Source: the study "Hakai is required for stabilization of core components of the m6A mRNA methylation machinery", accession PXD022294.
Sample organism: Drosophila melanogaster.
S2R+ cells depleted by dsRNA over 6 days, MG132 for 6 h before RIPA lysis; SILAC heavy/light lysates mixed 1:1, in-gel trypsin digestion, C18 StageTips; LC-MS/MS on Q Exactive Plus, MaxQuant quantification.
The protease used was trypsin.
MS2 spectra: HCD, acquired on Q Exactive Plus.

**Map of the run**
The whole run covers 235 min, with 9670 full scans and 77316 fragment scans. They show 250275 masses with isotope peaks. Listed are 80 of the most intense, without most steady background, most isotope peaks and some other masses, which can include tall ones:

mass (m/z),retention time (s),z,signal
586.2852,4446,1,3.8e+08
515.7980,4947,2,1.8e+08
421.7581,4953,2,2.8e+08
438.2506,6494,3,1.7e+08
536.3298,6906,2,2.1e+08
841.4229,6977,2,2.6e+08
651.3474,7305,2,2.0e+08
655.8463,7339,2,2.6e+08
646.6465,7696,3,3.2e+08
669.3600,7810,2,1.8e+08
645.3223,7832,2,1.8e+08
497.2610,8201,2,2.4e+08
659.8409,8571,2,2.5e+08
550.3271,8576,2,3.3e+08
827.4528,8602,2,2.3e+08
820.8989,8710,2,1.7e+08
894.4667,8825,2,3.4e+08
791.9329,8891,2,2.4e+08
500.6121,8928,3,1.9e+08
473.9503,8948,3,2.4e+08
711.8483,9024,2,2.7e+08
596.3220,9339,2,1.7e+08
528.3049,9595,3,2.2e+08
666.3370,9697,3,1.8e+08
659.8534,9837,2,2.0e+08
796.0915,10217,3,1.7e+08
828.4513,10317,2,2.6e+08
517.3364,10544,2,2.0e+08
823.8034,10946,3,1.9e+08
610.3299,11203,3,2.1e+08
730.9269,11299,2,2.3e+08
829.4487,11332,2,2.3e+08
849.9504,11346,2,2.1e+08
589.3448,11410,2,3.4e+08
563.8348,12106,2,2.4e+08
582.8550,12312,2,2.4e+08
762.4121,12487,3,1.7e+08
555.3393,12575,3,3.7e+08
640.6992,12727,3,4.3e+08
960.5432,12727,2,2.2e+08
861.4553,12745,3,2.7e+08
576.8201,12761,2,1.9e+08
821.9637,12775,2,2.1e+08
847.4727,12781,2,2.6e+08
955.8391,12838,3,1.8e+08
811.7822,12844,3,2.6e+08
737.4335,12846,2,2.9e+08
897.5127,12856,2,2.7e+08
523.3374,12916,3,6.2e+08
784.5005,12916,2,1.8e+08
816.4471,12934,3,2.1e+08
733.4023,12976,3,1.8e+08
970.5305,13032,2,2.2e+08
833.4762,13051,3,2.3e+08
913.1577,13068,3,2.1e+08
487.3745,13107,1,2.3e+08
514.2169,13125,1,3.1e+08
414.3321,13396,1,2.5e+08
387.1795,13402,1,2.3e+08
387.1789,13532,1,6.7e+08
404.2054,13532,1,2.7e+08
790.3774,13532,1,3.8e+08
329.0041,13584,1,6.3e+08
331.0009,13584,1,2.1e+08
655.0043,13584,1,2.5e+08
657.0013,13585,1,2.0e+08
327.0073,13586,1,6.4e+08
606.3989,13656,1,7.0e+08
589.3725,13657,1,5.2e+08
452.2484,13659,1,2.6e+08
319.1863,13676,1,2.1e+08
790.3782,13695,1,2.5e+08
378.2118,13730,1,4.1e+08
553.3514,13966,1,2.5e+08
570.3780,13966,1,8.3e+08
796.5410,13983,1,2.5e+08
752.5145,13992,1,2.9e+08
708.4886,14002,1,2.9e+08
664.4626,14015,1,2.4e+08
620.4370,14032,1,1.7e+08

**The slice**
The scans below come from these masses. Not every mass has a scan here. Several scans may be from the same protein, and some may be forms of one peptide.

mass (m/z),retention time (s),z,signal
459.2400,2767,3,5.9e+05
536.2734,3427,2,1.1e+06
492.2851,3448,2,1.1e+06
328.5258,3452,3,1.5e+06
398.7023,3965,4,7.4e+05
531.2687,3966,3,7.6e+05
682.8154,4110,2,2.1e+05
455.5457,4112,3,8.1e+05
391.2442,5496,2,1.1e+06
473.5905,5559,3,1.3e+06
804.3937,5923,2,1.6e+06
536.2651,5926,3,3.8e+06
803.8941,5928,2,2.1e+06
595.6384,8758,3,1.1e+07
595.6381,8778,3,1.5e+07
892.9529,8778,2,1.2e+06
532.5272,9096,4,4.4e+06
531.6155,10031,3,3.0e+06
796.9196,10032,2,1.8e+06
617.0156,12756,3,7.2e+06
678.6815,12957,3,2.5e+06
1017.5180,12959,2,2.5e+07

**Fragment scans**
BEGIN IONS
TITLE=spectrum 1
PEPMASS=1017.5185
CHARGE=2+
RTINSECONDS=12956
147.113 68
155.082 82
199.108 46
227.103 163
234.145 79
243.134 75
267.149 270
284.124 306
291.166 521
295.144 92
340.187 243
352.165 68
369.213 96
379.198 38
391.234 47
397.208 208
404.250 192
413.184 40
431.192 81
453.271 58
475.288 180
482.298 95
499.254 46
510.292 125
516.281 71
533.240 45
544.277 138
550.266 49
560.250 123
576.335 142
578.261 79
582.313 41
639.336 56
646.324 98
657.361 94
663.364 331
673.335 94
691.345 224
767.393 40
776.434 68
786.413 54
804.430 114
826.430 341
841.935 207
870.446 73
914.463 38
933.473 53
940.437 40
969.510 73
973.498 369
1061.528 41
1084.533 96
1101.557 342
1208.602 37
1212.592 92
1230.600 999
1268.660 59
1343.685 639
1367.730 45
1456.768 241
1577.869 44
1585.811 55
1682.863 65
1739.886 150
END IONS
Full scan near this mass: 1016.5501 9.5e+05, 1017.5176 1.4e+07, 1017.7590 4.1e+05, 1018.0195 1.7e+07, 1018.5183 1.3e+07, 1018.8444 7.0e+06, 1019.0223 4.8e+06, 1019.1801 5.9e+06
ID: FFGPELIEQFYSTAIGSK
Confidence: confident, 99%
Runners-up: none
Peak annotations:
- 147.113: y1
- 234.145: y2
- 291.166: y3
- 404.250: y4
- 475.288: y5
- 576.335: y6
- 663.364: y7
- 826.430: y8
- 973.498: y9
- 1101.557: y10
- 1230.600: y11
- 1343.685: y12
- 1456.768: y13
- 1585.811: y14
- 1682.863: y15
- 841.935: y15^2
- 1739.886: y16
- 870.446: y16^2
- 295.144: b2
- 352.165: b3
- 578.261: b5
- 691.345: b6
- 804.430: b7
- 933.473: b8
- 1061.528: b9
- 1208.602: b10
- 1084.533: y10-NH3
- 1212.592: y11-H2O
- 560.250: b5-H2O
- 673.335: b6-H2O
- 786.413: b7-H2O
- 267.149: a2
- 550.266: a5
- 776.434: a7
- 155.082: GP internal
- 199.108: PE-CO internal
- 227.103: PE internal
- 243.134: EL internal
- 284.124: GPE internal
- 340.187: PEL internal
- 397.208: GPEL internal
- 431.192: FGPE internal
- 453.271: PELI internal
- 582.313: PELIE internal
Probably mixed in: YKVYPTYDFAC(nem)PIVDAIENVTHTLR, charge 3, m/z 1018.51; its peaks: b3 391.234, y8 969.510, y11 1268.660, y12 1367.730, y14 1577.869

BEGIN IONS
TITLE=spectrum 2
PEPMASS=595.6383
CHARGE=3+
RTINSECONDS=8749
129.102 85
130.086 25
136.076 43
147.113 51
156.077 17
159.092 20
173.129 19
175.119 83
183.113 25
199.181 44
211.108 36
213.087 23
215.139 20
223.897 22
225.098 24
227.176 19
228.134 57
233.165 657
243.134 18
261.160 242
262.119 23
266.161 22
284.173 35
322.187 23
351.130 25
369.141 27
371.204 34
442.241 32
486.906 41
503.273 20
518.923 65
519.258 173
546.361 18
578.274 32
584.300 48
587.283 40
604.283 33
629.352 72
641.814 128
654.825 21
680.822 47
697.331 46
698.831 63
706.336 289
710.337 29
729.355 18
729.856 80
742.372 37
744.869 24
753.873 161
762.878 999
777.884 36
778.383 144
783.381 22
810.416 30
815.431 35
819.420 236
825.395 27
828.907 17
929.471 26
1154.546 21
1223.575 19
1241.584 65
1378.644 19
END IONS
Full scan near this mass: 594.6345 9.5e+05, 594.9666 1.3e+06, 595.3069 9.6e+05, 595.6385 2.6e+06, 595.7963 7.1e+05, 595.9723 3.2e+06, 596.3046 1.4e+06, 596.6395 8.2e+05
ID: FLLEDRVEC(nem)LASHK
Confidence: confident, 99%
Runners-up: none
Peak annotations:
- 147.113: y1
- 284.173: y2
- 371.204: y3
- 442.241: y4
- 783.381: y6
- 584.300: y9^2
- 641.814: y10^2
- 706.336: y11^2
- 762.878: y12^2
- 819.420: y13^2
- 261.160: b2
- 129.102: y1-H2O
- 130.086: y1-NH3
- 266.161: y2-H2O
- 697.331: y11-H2O^2
- 753.873: y12-H2O^2
- 810.416: y13-H2O^2
- 742.372: b12-H2O^2
- 233.165: a2
- 199.181: LL-CO internal
- 215.139: LE-CO internal
- 225.098: SH internal
- 227.176: LL internal
- 243.134: LE internal

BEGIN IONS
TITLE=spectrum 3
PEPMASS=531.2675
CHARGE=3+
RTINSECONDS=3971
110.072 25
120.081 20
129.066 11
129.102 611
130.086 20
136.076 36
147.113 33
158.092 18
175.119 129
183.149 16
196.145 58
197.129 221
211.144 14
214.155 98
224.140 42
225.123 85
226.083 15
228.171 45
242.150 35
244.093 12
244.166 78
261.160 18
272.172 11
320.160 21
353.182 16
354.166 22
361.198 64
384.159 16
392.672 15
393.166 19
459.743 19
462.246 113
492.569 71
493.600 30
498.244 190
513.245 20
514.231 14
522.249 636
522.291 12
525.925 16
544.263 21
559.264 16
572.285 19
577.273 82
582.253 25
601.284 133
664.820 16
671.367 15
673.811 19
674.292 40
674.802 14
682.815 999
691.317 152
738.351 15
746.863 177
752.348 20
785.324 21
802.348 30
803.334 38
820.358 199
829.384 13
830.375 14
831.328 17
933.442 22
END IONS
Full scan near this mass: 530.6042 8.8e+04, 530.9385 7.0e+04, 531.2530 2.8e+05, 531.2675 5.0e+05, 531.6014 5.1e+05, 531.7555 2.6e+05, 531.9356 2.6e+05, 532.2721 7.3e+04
ID: VKYNTREEYSFR
Confidence: confident, 99%
Runners-up: none
Peak annotations:
- 175.119: y1
- 572.285: y4
- 830.375: y6
- 544.263: y8^2
- 601.284: y9^2
- 682.815: y10^2
- 746.863: y11^2
- 498.244: y11^3
- 228.171: b2
- 158.092: y1-NH3
- 673.811: y10-H2O^2
- 738.351: y11-NH3^2
- 211.144: b2-NH3
- 120.081: F immonium
- 136.076: Y immonium
Probably mixed in: QLENDTWR, charge 2, m/z 531.25; its peaks: b2 242.150, y2 361.198, y3 462.246, y4 577.273, y5 691.317, y6 820.358, y7 933.442

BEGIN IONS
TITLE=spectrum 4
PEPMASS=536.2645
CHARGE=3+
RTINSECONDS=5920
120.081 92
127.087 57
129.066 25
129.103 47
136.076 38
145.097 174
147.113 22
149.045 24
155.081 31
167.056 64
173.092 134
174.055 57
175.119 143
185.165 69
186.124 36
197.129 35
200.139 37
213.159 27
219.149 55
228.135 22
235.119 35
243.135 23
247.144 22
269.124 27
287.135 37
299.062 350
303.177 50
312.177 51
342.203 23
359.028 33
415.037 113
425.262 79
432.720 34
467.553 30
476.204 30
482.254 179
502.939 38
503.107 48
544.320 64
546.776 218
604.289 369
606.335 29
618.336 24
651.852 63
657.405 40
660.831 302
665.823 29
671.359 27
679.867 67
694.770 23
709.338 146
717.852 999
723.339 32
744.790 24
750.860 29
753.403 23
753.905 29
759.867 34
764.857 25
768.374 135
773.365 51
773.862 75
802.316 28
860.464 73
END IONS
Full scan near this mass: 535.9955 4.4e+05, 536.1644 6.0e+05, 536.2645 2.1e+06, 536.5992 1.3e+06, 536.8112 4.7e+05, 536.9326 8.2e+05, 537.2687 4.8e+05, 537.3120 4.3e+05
ID: ATNLDEVREFQER
Confidence: confident, 99%
Runners-up: none
Peak annotations:
- 175.119: y1
- 432.720: y6^2
- 482.254: y7^2
- 546.776: y8^2
- 604.289: y9^2
- 660.831: y10^2
- 717.852: y11^2
- 768.374: y12^2
- 173.092: b2
- 287.135: b3
- 709.338: y11-NH3^2
- 759.867: y12-NH3^2
- 155.081: b2-H2O
- 269.124: b3-H2O
- 145.097: a2
- 200.139: NL-CO internal
- 228.135: NL internal
- 120.081: F immonium

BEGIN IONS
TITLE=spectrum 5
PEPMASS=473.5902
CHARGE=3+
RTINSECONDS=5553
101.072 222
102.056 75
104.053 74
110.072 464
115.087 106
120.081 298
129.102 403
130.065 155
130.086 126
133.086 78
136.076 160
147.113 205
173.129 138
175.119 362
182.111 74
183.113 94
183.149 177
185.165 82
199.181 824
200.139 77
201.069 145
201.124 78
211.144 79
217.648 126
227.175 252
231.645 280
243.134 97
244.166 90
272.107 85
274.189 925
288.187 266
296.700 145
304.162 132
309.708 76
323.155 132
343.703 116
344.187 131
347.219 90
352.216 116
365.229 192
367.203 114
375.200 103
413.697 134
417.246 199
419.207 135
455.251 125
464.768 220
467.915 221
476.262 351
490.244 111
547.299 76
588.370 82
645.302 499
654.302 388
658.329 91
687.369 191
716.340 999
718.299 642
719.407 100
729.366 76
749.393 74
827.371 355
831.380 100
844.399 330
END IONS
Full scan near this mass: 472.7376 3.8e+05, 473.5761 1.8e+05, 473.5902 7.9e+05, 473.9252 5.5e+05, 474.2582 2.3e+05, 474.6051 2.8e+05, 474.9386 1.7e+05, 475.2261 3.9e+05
ID: HKVPLQAC(nem)LER
Confidence: confident, 99%
Runners-up: none
Peak annotations:
- 175.119: y1
- 304.162: y2
- 417.246: y3
- 645.302: y4
- 323.155: y4^2
- 716.340: y5
- 844.399: y6
- 365.229: b3
- 231.645: b4^2
- 288.187: b5^2
- 352.216: b6^2
- 827.371: y6-NH3
- 413.697: y6-H2O^2
- 347.219: b3-H2O
- 343.703: b6-NH3^2
- 467.915: parent-NH3^3
- 101.072: Q immonium
- 102.056: E immonium
- 110.072: H immonium
Probably mixed in: LLC(nem)APM(ox)R, charge 2, m/z 472.74; its peaks: b2 227.175, y3 419.207, y4 490.244, y5 718.299, y6 831.380

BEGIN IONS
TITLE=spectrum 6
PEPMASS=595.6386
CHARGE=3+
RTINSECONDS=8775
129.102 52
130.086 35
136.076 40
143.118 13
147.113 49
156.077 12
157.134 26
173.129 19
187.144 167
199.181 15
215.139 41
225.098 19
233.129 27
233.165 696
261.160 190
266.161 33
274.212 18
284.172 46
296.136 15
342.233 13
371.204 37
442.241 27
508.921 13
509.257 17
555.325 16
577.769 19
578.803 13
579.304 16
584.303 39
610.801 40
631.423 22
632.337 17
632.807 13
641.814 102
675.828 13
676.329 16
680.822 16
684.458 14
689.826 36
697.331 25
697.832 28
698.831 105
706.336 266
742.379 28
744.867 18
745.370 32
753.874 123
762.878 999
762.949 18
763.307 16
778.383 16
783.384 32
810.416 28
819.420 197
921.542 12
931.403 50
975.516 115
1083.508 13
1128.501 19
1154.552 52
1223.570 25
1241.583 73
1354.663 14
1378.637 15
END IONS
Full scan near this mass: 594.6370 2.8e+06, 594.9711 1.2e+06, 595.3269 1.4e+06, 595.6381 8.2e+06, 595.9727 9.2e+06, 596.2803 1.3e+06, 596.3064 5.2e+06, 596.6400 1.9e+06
The same precursor as scan 2 and at about the same time. The peaks in common include that scan's y3, y4, y6, y9^2, y10^2, y11^2, y12^2 and y13^2.
ID: FLLEDRVEC(nem)LASHK
Confidence: confident, 99%
Runners-up: none
Peak annotations:
- 147.113: y1
- 284.172: y2
- 371.204: y3
- 442.241: y4
- 555.325: y5
- 783.384: y6
- 584.303: y9^2
- 641.814: y10^2
- 706.336: y11^2
- 762.878: y12^2
- 508.921: y12^3
- 819.420: y13^2
- 261.160: b2
- 129.102: y1-H2O
- 130.086: y1-NH3
- 266.161: y2-H2O
- 632.807: y10-H2O^2
- 697.331: y11-H2O^2
- 753.874: y12-H2O^2
- 810.416: y13-H2O^2
- 233.165: a2
- 225.098: SH internal
- 296.136: ASH internal
- 509.257: y12^3 iso1
- 697.832: y11-H2O^2 iso1

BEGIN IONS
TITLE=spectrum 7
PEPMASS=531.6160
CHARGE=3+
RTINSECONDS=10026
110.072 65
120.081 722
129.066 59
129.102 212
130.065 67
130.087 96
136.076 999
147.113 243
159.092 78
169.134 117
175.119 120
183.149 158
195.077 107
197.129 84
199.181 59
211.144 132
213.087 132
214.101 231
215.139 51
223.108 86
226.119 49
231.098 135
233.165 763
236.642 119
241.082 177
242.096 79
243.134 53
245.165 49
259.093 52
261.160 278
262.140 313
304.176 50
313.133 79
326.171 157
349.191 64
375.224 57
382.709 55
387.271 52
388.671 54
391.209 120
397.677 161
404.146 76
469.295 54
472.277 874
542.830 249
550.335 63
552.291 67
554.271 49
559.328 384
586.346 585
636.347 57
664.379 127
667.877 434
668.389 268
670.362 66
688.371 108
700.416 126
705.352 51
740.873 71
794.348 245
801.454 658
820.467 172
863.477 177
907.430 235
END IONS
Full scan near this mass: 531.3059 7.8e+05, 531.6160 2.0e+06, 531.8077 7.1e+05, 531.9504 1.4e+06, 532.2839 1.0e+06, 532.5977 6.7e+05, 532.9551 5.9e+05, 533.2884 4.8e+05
ID: EEYSFRLPVPLDK
Confidence: confident, 99%
Runners-up: none
Peak annotations:
- 147.113: y1
- 262.140: y2
- 375.224: y3
- 472.277: y4
- 236.642: y4^2
- 469.295: y8^2
- 542.830: y9^2
- 586.346: y10^2
- 667.877: y11^2
- 259.093: b2
- 129.102: y1-H2O
- 130.087: y1-NH3
- 241.082: b2-H2O
- 404.146: b3-H2O
- 794.348: b6-H2O
- 397.677: b6-H2O^2
- 907.430: b7-H2O
- 231.098: a2
- 169.134: PV-CO internal
- 183.149: LP-CO internal
- 197.129: PV internal
- 211.144: LP internal
- 304.176: FR internal
- 326.171: PLD internal
- 391.209: SFR internal
- 554.271: YSFR internal
- 120.081: F immonium
- 136.076: Y immonium
Probably mixed in: FILEPLMAK, charge 2, m/z 531.31; its peaks: b2 261.160, y3 349.191, y5 559.328, y6 688.371, y7 801.454

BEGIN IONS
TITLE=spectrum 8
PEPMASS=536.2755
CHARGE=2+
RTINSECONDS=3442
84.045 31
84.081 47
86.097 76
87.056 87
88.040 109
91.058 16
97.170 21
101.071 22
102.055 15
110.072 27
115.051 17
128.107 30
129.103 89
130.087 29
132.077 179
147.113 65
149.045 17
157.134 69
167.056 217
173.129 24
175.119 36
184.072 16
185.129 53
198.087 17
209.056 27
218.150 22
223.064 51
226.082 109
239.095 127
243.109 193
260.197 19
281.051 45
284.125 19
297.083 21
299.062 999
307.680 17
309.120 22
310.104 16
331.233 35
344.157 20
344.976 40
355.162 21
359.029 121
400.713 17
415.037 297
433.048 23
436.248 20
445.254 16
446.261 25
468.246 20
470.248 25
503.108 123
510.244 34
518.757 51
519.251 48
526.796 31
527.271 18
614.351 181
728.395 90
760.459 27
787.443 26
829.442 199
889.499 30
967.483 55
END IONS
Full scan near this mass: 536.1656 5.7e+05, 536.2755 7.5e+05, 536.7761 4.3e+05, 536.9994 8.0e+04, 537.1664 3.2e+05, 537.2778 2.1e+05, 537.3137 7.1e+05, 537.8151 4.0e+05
ID: NQTNPADALK
Confidence: confident, 99%
Runners-up: none
Peak annotations:
- 147.113: y1
- 260.197: y2
- 331.233: y3
- 446.261: y4
- 614.351: y6
- 307.680: y6^2
- 728.395: y7
- 829.442: y8
- 243.109: b2
- 344.157: b3
- 129.103: y1-H2O
- 130.087: y1-NH3
- 470.248: y9-H2O^2
- 226.082: b2-NH3
- 87.056: a1
- 527.271: parent-H2O^2
- 284.125: PAD internal
- 355.162: PADA internal
- 468.246: PADAL internal
- 84.045: Q-NH3 immonium
- 84.081: K-NH3 immonium
- 86.097: L/I immonium
- 88.040: D immonium
- 101.071: Q immonium

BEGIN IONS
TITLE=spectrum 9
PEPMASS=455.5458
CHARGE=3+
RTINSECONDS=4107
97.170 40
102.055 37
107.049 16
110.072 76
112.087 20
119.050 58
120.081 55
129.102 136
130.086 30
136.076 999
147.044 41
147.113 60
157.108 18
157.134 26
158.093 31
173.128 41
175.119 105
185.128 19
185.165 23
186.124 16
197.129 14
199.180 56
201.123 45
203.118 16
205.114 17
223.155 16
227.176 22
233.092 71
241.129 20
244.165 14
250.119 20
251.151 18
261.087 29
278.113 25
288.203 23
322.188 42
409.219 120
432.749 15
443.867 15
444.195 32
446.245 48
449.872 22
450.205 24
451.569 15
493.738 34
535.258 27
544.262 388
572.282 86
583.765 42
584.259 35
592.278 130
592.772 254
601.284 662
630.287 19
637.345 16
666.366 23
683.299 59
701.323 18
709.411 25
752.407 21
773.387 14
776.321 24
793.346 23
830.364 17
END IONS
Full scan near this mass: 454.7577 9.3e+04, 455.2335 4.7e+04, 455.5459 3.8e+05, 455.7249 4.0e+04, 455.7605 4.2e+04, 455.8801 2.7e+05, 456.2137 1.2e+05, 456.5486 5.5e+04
Compared with scan 3, this peptide measures about 227.17 Da lighter. Recurring here: scan 3's y1, y4, y6, y8^2 and y9^2.
ID: YNTREEYSFR
Confidence: confident, 99%
Runners-up: none
Peak annotations:
- 175.119: y1
- 322.188: y2
- 409.219: y3
- 205.114: y3^2
- 572.282: y4
- 701.323: y5
- 830.364: y6
- 493.738: y7^2
- 544.262: y8^2
- 601.284: y9^2
- 278.113: b2
- 535.258: b4
- 793.346: b6
- 157.108: y1-H2O
- 158.093: y1-NH3
- 592.278: y9-H2O^2
- 592.772: y9-NH3^2
- 261.087: b2-NH3
- 776.321: b6-NH3
- 250.119: a2
- 449.872: parent-NH3^3
- 102.055: E immonium
- 112.087: R-NH3 immonium
- 120.081: F immonium
- 136.076: Y immonium
- 450.205: parent-NH3^3 iso1

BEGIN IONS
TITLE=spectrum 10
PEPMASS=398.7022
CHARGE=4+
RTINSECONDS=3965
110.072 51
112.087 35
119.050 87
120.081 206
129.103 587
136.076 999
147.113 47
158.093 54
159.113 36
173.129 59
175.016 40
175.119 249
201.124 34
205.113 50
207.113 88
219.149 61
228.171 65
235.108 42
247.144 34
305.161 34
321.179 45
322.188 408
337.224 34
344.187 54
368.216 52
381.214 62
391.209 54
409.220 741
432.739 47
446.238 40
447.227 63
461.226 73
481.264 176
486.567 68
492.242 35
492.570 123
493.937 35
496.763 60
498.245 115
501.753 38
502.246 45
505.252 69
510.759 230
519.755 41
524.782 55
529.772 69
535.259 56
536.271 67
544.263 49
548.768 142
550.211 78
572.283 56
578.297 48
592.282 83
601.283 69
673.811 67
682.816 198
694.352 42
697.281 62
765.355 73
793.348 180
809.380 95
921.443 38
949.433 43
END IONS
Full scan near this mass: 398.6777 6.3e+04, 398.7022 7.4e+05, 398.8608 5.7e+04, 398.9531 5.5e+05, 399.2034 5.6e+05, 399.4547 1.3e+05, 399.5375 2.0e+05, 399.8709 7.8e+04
Same neutral mass as scan 3, at another charge and at about the same time. Shared peaks include that scan's b2, y1, y4, y8^2, y9^2, y10^2 and y11^3.
ID: VKYNTREEYSFR
Confidence: confident, 99%
Runners-up: none
Peak annotations:
- 175.119: y1
- 322.188: y2
- 409.220: y3
- 205.113: y3^2
- 572.283: y4
- 544.263: y8^2
- 601.283: y9^2
- 682.816: y10^2
- 498.245: y11^3
- 228.171: b2
- 446.238: b7^2
- 510.759: b8^2
- 158.093: y1-NH3
- 305.161: y2-NH3
- 391.209: y3-H2O
- 535.259: y8-H2O^2
- 673.811: y10-H2O^2
- 501.753: b8-H2O^2
- 502.246: b8-NH3^2
- 207.113: SF-CO internal
- 235.108: SF internal
- 112.087: R-NH3 immonium
- 120.081: F immonium
- 136.076: Y immonium

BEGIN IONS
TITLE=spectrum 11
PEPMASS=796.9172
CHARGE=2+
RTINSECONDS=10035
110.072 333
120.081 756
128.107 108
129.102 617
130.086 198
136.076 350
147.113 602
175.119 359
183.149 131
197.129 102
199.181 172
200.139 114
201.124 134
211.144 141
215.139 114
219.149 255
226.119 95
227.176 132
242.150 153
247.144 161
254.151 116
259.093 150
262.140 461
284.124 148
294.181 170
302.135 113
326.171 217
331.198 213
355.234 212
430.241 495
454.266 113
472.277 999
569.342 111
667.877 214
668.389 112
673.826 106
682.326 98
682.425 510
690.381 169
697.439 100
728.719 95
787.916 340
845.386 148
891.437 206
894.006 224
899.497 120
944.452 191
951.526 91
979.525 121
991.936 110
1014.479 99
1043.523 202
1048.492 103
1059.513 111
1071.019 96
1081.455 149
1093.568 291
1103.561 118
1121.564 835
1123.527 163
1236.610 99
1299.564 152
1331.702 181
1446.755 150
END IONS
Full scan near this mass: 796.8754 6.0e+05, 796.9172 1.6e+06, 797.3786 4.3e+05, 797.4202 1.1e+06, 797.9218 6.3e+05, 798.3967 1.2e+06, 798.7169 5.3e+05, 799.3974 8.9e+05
The same neutral mass as scan 7, in a different charge state and at about the same time. Recurring here: that scan's b2, y1, y2, y4 and y11^2.
ID: EEYSFRLPVPLDK
Confidence: probable, 90%
Runners-up: none
Peak annotations:
- 147.113: y1
- 262.140: y2
- 472.277: y4
- 667.877: y11^2
- 259.093: b2
- 1121.564: b9
- 1331.702: b11
- 129.102: y1-H2O
- 130.086: y1-NH3
- 454.266: y4-H2O
- 1103.561: b9-H2O
- 1093.568: a9
- 787.916: parent-H2O^2
- 294.181: PVP internal
- 326.171: PLD internal
- 120.081: F immonium
- 136.076: Y immonium

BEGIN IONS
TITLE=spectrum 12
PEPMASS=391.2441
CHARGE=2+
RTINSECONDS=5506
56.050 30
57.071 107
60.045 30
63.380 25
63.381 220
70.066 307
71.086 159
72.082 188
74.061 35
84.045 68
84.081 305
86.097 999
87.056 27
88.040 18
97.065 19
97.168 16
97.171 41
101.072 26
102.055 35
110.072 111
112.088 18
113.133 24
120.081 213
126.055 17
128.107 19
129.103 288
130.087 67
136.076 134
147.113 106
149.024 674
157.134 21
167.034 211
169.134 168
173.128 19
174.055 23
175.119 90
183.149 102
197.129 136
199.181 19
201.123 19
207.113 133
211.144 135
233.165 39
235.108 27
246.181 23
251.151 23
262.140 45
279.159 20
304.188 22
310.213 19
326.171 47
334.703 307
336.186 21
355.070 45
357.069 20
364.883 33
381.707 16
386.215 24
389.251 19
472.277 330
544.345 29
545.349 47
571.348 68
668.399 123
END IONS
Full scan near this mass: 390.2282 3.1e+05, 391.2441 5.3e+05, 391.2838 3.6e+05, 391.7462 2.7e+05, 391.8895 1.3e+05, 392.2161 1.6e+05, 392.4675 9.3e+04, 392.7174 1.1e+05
Compared with scan 11, this peptide measures about 811.35 Da lighter. The peaks in common include that scan's y1, y2 and y4. Shifted by that mass: that scan's b9 to 310.213 (b3 here).
ID: LPVPLDK
Confidence: probable, 95%
Runners-up: none
Peak annotations:
- 147.113: y1
- 262.140: y2
- 472.277: y4
- 571.348: y5
- 668.399: y6
- 334.703: y6^2
- 211.144: b2
- 310.213: b3
- 129.103: y1-H2O
- 130.087: y1-NH3
- 389.251: b4-H2O
- 183.149: a2
- 169.134: PV-CO internal
- 197.129: PV internal
- 326.171: PLD internal
- 70.066: P immonium
- 72.082: V immonium
- 84.081: K-NH3 immonium
- 86.097: L/I immonium
- 88.040: D immonium

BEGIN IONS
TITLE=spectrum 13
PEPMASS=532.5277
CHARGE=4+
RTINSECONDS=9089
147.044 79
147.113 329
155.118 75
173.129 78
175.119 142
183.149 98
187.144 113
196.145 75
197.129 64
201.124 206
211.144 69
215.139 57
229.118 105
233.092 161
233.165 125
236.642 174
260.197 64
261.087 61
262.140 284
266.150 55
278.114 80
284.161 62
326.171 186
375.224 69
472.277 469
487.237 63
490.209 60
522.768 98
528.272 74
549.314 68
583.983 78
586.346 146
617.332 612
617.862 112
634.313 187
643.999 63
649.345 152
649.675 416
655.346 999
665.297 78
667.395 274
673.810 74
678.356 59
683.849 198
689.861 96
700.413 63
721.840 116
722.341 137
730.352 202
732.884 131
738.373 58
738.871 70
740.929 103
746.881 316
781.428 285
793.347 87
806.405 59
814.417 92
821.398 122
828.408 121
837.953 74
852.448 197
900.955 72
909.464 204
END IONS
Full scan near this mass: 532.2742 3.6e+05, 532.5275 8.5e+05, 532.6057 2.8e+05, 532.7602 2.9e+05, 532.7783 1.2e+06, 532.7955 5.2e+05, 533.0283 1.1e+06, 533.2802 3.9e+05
Against scan 7, the neutral mass is about 534.26 Da heavier. The peaks in common include that scan's y1, y2, y3, y4, y4^2 and y10^2. Moved by the same mass: scan 7's b2 to 793.347 (b6 here).
ID: YNTREEYSFRLPVPLDK
Confidence: confident, 99%
Runners-up: none
Peak annotations:
- 147.113: y1
- 262.140: y2
- 375.224: y3
- 472.277: y4
- 236.642: y4^2
- 586.346: y10^2
- 617.332: y15^3
- 655.346: y16^3
- 278.114: b2
- 793.347: b6
- 673.810: b10^2
- 730.352: b11^2
- 487.237: b11^3
- 828.408: b13^2
- 261.087: b2-NH3
- 665.297: b10-NH3^2
- 721.840: b11-NH3^2
- 528.272: parent-NH3^4
- 183.149: LP-CO internal
- 197.129: PV internal
- 201.124: LD-CO internal
- 211.144: LP internal
- 229.118: LD internal
- 326.171: PLD internal
- 722.341: b11-NH3^2 iso1

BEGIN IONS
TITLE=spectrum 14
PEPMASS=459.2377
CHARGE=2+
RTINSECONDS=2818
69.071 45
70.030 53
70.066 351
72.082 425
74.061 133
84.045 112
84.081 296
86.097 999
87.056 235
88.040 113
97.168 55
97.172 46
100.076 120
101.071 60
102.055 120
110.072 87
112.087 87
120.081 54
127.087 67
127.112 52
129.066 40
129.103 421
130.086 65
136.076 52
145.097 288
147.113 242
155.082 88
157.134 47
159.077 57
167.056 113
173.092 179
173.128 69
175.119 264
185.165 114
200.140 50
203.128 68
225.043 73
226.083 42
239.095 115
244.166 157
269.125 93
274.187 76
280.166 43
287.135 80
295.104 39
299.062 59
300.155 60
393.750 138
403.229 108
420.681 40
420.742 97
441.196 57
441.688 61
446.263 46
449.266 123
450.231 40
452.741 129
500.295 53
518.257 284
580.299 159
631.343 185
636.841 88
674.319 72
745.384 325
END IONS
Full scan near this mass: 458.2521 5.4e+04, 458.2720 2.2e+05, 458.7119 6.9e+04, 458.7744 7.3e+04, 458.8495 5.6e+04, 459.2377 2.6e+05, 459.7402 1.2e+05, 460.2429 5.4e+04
Relative to scan 4, this peptide measures about 689.31 Da lighter. Shared peaks include scan 4's b2, b3 and y1.
ID: ATNLDEVR
Confidence: confident, 99%
Runners-up: none
Peak annotations:
- 175.119: y1
- 274.187: y2
- 403.229: y3
- 518.257: y4
- 631.343: y5
- 745.384: y6
- 173.092: b2
- 287.135: b3
- 155.082: b2-H2O
- 269.125: b3-H2O
- 145.097: a2
- 450.231: parent-H2O^2
- 72.082: V immonium
- 74.061: T immonium
- 84.045: E-H2O immonium
- 86.097: L/I immonium
- 87.056: N immonium
- 88.040: D immonium
- 102.055: E immonium
- 112.087: R-NH3 immonium

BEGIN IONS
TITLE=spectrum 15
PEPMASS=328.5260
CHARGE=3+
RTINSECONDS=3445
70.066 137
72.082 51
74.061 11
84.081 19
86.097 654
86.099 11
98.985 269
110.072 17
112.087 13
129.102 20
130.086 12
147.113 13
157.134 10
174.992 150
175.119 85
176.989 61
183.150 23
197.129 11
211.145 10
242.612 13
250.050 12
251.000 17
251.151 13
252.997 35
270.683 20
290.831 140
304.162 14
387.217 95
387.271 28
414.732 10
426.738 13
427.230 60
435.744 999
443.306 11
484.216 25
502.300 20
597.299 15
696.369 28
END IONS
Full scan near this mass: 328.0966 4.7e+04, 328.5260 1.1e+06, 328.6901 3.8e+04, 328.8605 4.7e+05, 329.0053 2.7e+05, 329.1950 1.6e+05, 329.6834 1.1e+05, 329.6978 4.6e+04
ID: LPDRDIVR
Confidence: confident, 98%
Runners-up: none
Peak annotations:
- 175.119: y1
- 387.271: y3
- 502.300: y4
- 387.217: y6^2
- 435.744: y7^2
- 290.831: y7^3
- 211.145: b2
- 597.299: b5
- 426.738: y7-H2O^2
- 427.230: y7-NH3^2
- 183.150: a2
- 484.216: PDRD internal
- 696.369: PDRDIV internal
- 70.066: P immonium
- 72.082: V immonium
- 86.097: L/I immonium
- 112.087: R-NH3 immonium

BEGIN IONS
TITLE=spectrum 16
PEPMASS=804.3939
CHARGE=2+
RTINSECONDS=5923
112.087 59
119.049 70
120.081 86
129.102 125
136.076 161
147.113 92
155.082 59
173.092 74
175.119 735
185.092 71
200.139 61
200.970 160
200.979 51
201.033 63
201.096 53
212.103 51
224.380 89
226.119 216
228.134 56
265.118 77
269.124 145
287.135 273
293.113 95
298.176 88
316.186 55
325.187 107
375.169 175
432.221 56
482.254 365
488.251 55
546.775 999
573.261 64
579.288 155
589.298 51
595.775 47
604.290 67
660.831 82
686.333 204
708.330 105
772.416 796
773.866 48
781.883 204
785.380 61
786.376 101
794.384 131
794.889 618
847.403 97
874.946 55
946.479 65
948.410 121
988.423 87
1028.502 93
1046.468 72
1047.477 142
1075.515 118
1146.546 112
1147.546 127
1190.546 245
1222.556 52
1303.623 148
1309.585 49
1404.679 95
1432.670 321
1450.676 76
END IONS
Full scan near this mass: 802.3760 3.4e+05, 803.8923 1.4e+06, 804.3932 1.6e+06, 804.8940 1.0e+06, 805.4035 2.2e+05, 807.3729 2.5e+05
ID: ATNLDEVREFQER as its M+1 isotope
Confidence: confident, 99%
Runners-up: none
Peak annotations:
- 175.119: y1
- 432.221: y3
- 579.288: y4
- 708.330: y5
- 482.254: y7^2
- 546.775: y8^2
- 604.290: y9^2
- 660.831: y10^2
- 173.092: b2
- 287.135: b3
- 1028.502: b9
- 1303.623: b11
- 1432.670: b12
- 847.403: y6-NH3
- 946.479: y7-NH3
- 1075.515: y8-NH3
- 1190.546: y9-NH3
- 595.775: y9-NH3^2
- 155.082: b2-H2O
- 269.124: b3-H2O
- 1404.679: a12
- 794.889: parent-H2O^2
- 200.139: NL-CO internal
- 228.134: NL internal
- 112.087: R-NH3 immonium
- 120.081: F immonium

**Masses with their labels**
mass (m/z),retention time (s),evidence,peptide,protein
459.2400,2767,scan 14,ATNLDEVR,Usp5
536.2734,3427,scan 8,NQTNPADALK,Usp5
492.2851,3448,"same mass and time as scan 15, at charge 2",LPDRDIVR,Usp5
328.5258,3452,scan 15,LPDRDIVR,Usp5
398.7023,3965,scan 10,VKYNTREEYSFR,Usp5
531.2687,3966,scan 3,VKYNTREEYSFR,Usp5
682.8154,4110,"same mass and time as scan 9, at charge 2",YNTREEYSFR,Usp5
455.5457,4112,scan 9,YNTREEYSFR,Usp5
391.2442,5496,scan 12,LPVPLDK,Usp5
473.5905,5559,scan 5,HKVPLQAC(nem)LER,Usp5
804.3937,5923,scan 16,ATNLDEVREFQER as its M+1 isotope,Usp5
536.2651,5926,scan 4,ATNLDEVREFQER,Usp5
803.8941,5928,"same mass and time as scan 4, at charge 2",ATNLDEVREFQER,Usp5
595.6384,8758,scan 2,FLLEDRVEC(nem)LASHK,Usp5
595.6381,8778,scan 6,FLLEDRVEC(nem)LASHK,Usp5
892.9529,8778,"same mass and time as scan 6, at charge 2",FLLEDRVEC(nem)LASHK,Usp5
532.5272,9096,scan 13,YNTREEYSFRLPVPLDK,Usp5
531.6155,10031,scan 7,EEYSFRLPVPLDK,Usp5
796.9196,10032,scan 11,EEYSFRLPVPLDK,Usp5
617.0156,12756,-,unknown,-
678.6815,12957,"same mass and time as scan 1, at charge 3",FFGPELIEQFYSTAIGSK,Usp5
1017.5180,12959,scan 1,FFGPELIEQFYSTAIGSK,Usp5

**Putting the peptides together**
- Scans 1, 2, 3, 4, 5, 6, 7, 8, 9, 10, 11, 12, 13, 14, 15 and 16: 12 peptides of Ubiquitin carboxyl-terminal hydrolase (Usp5, Q9VZU7). These scans cover residues 453-508 and 519-555 of its 827 residues.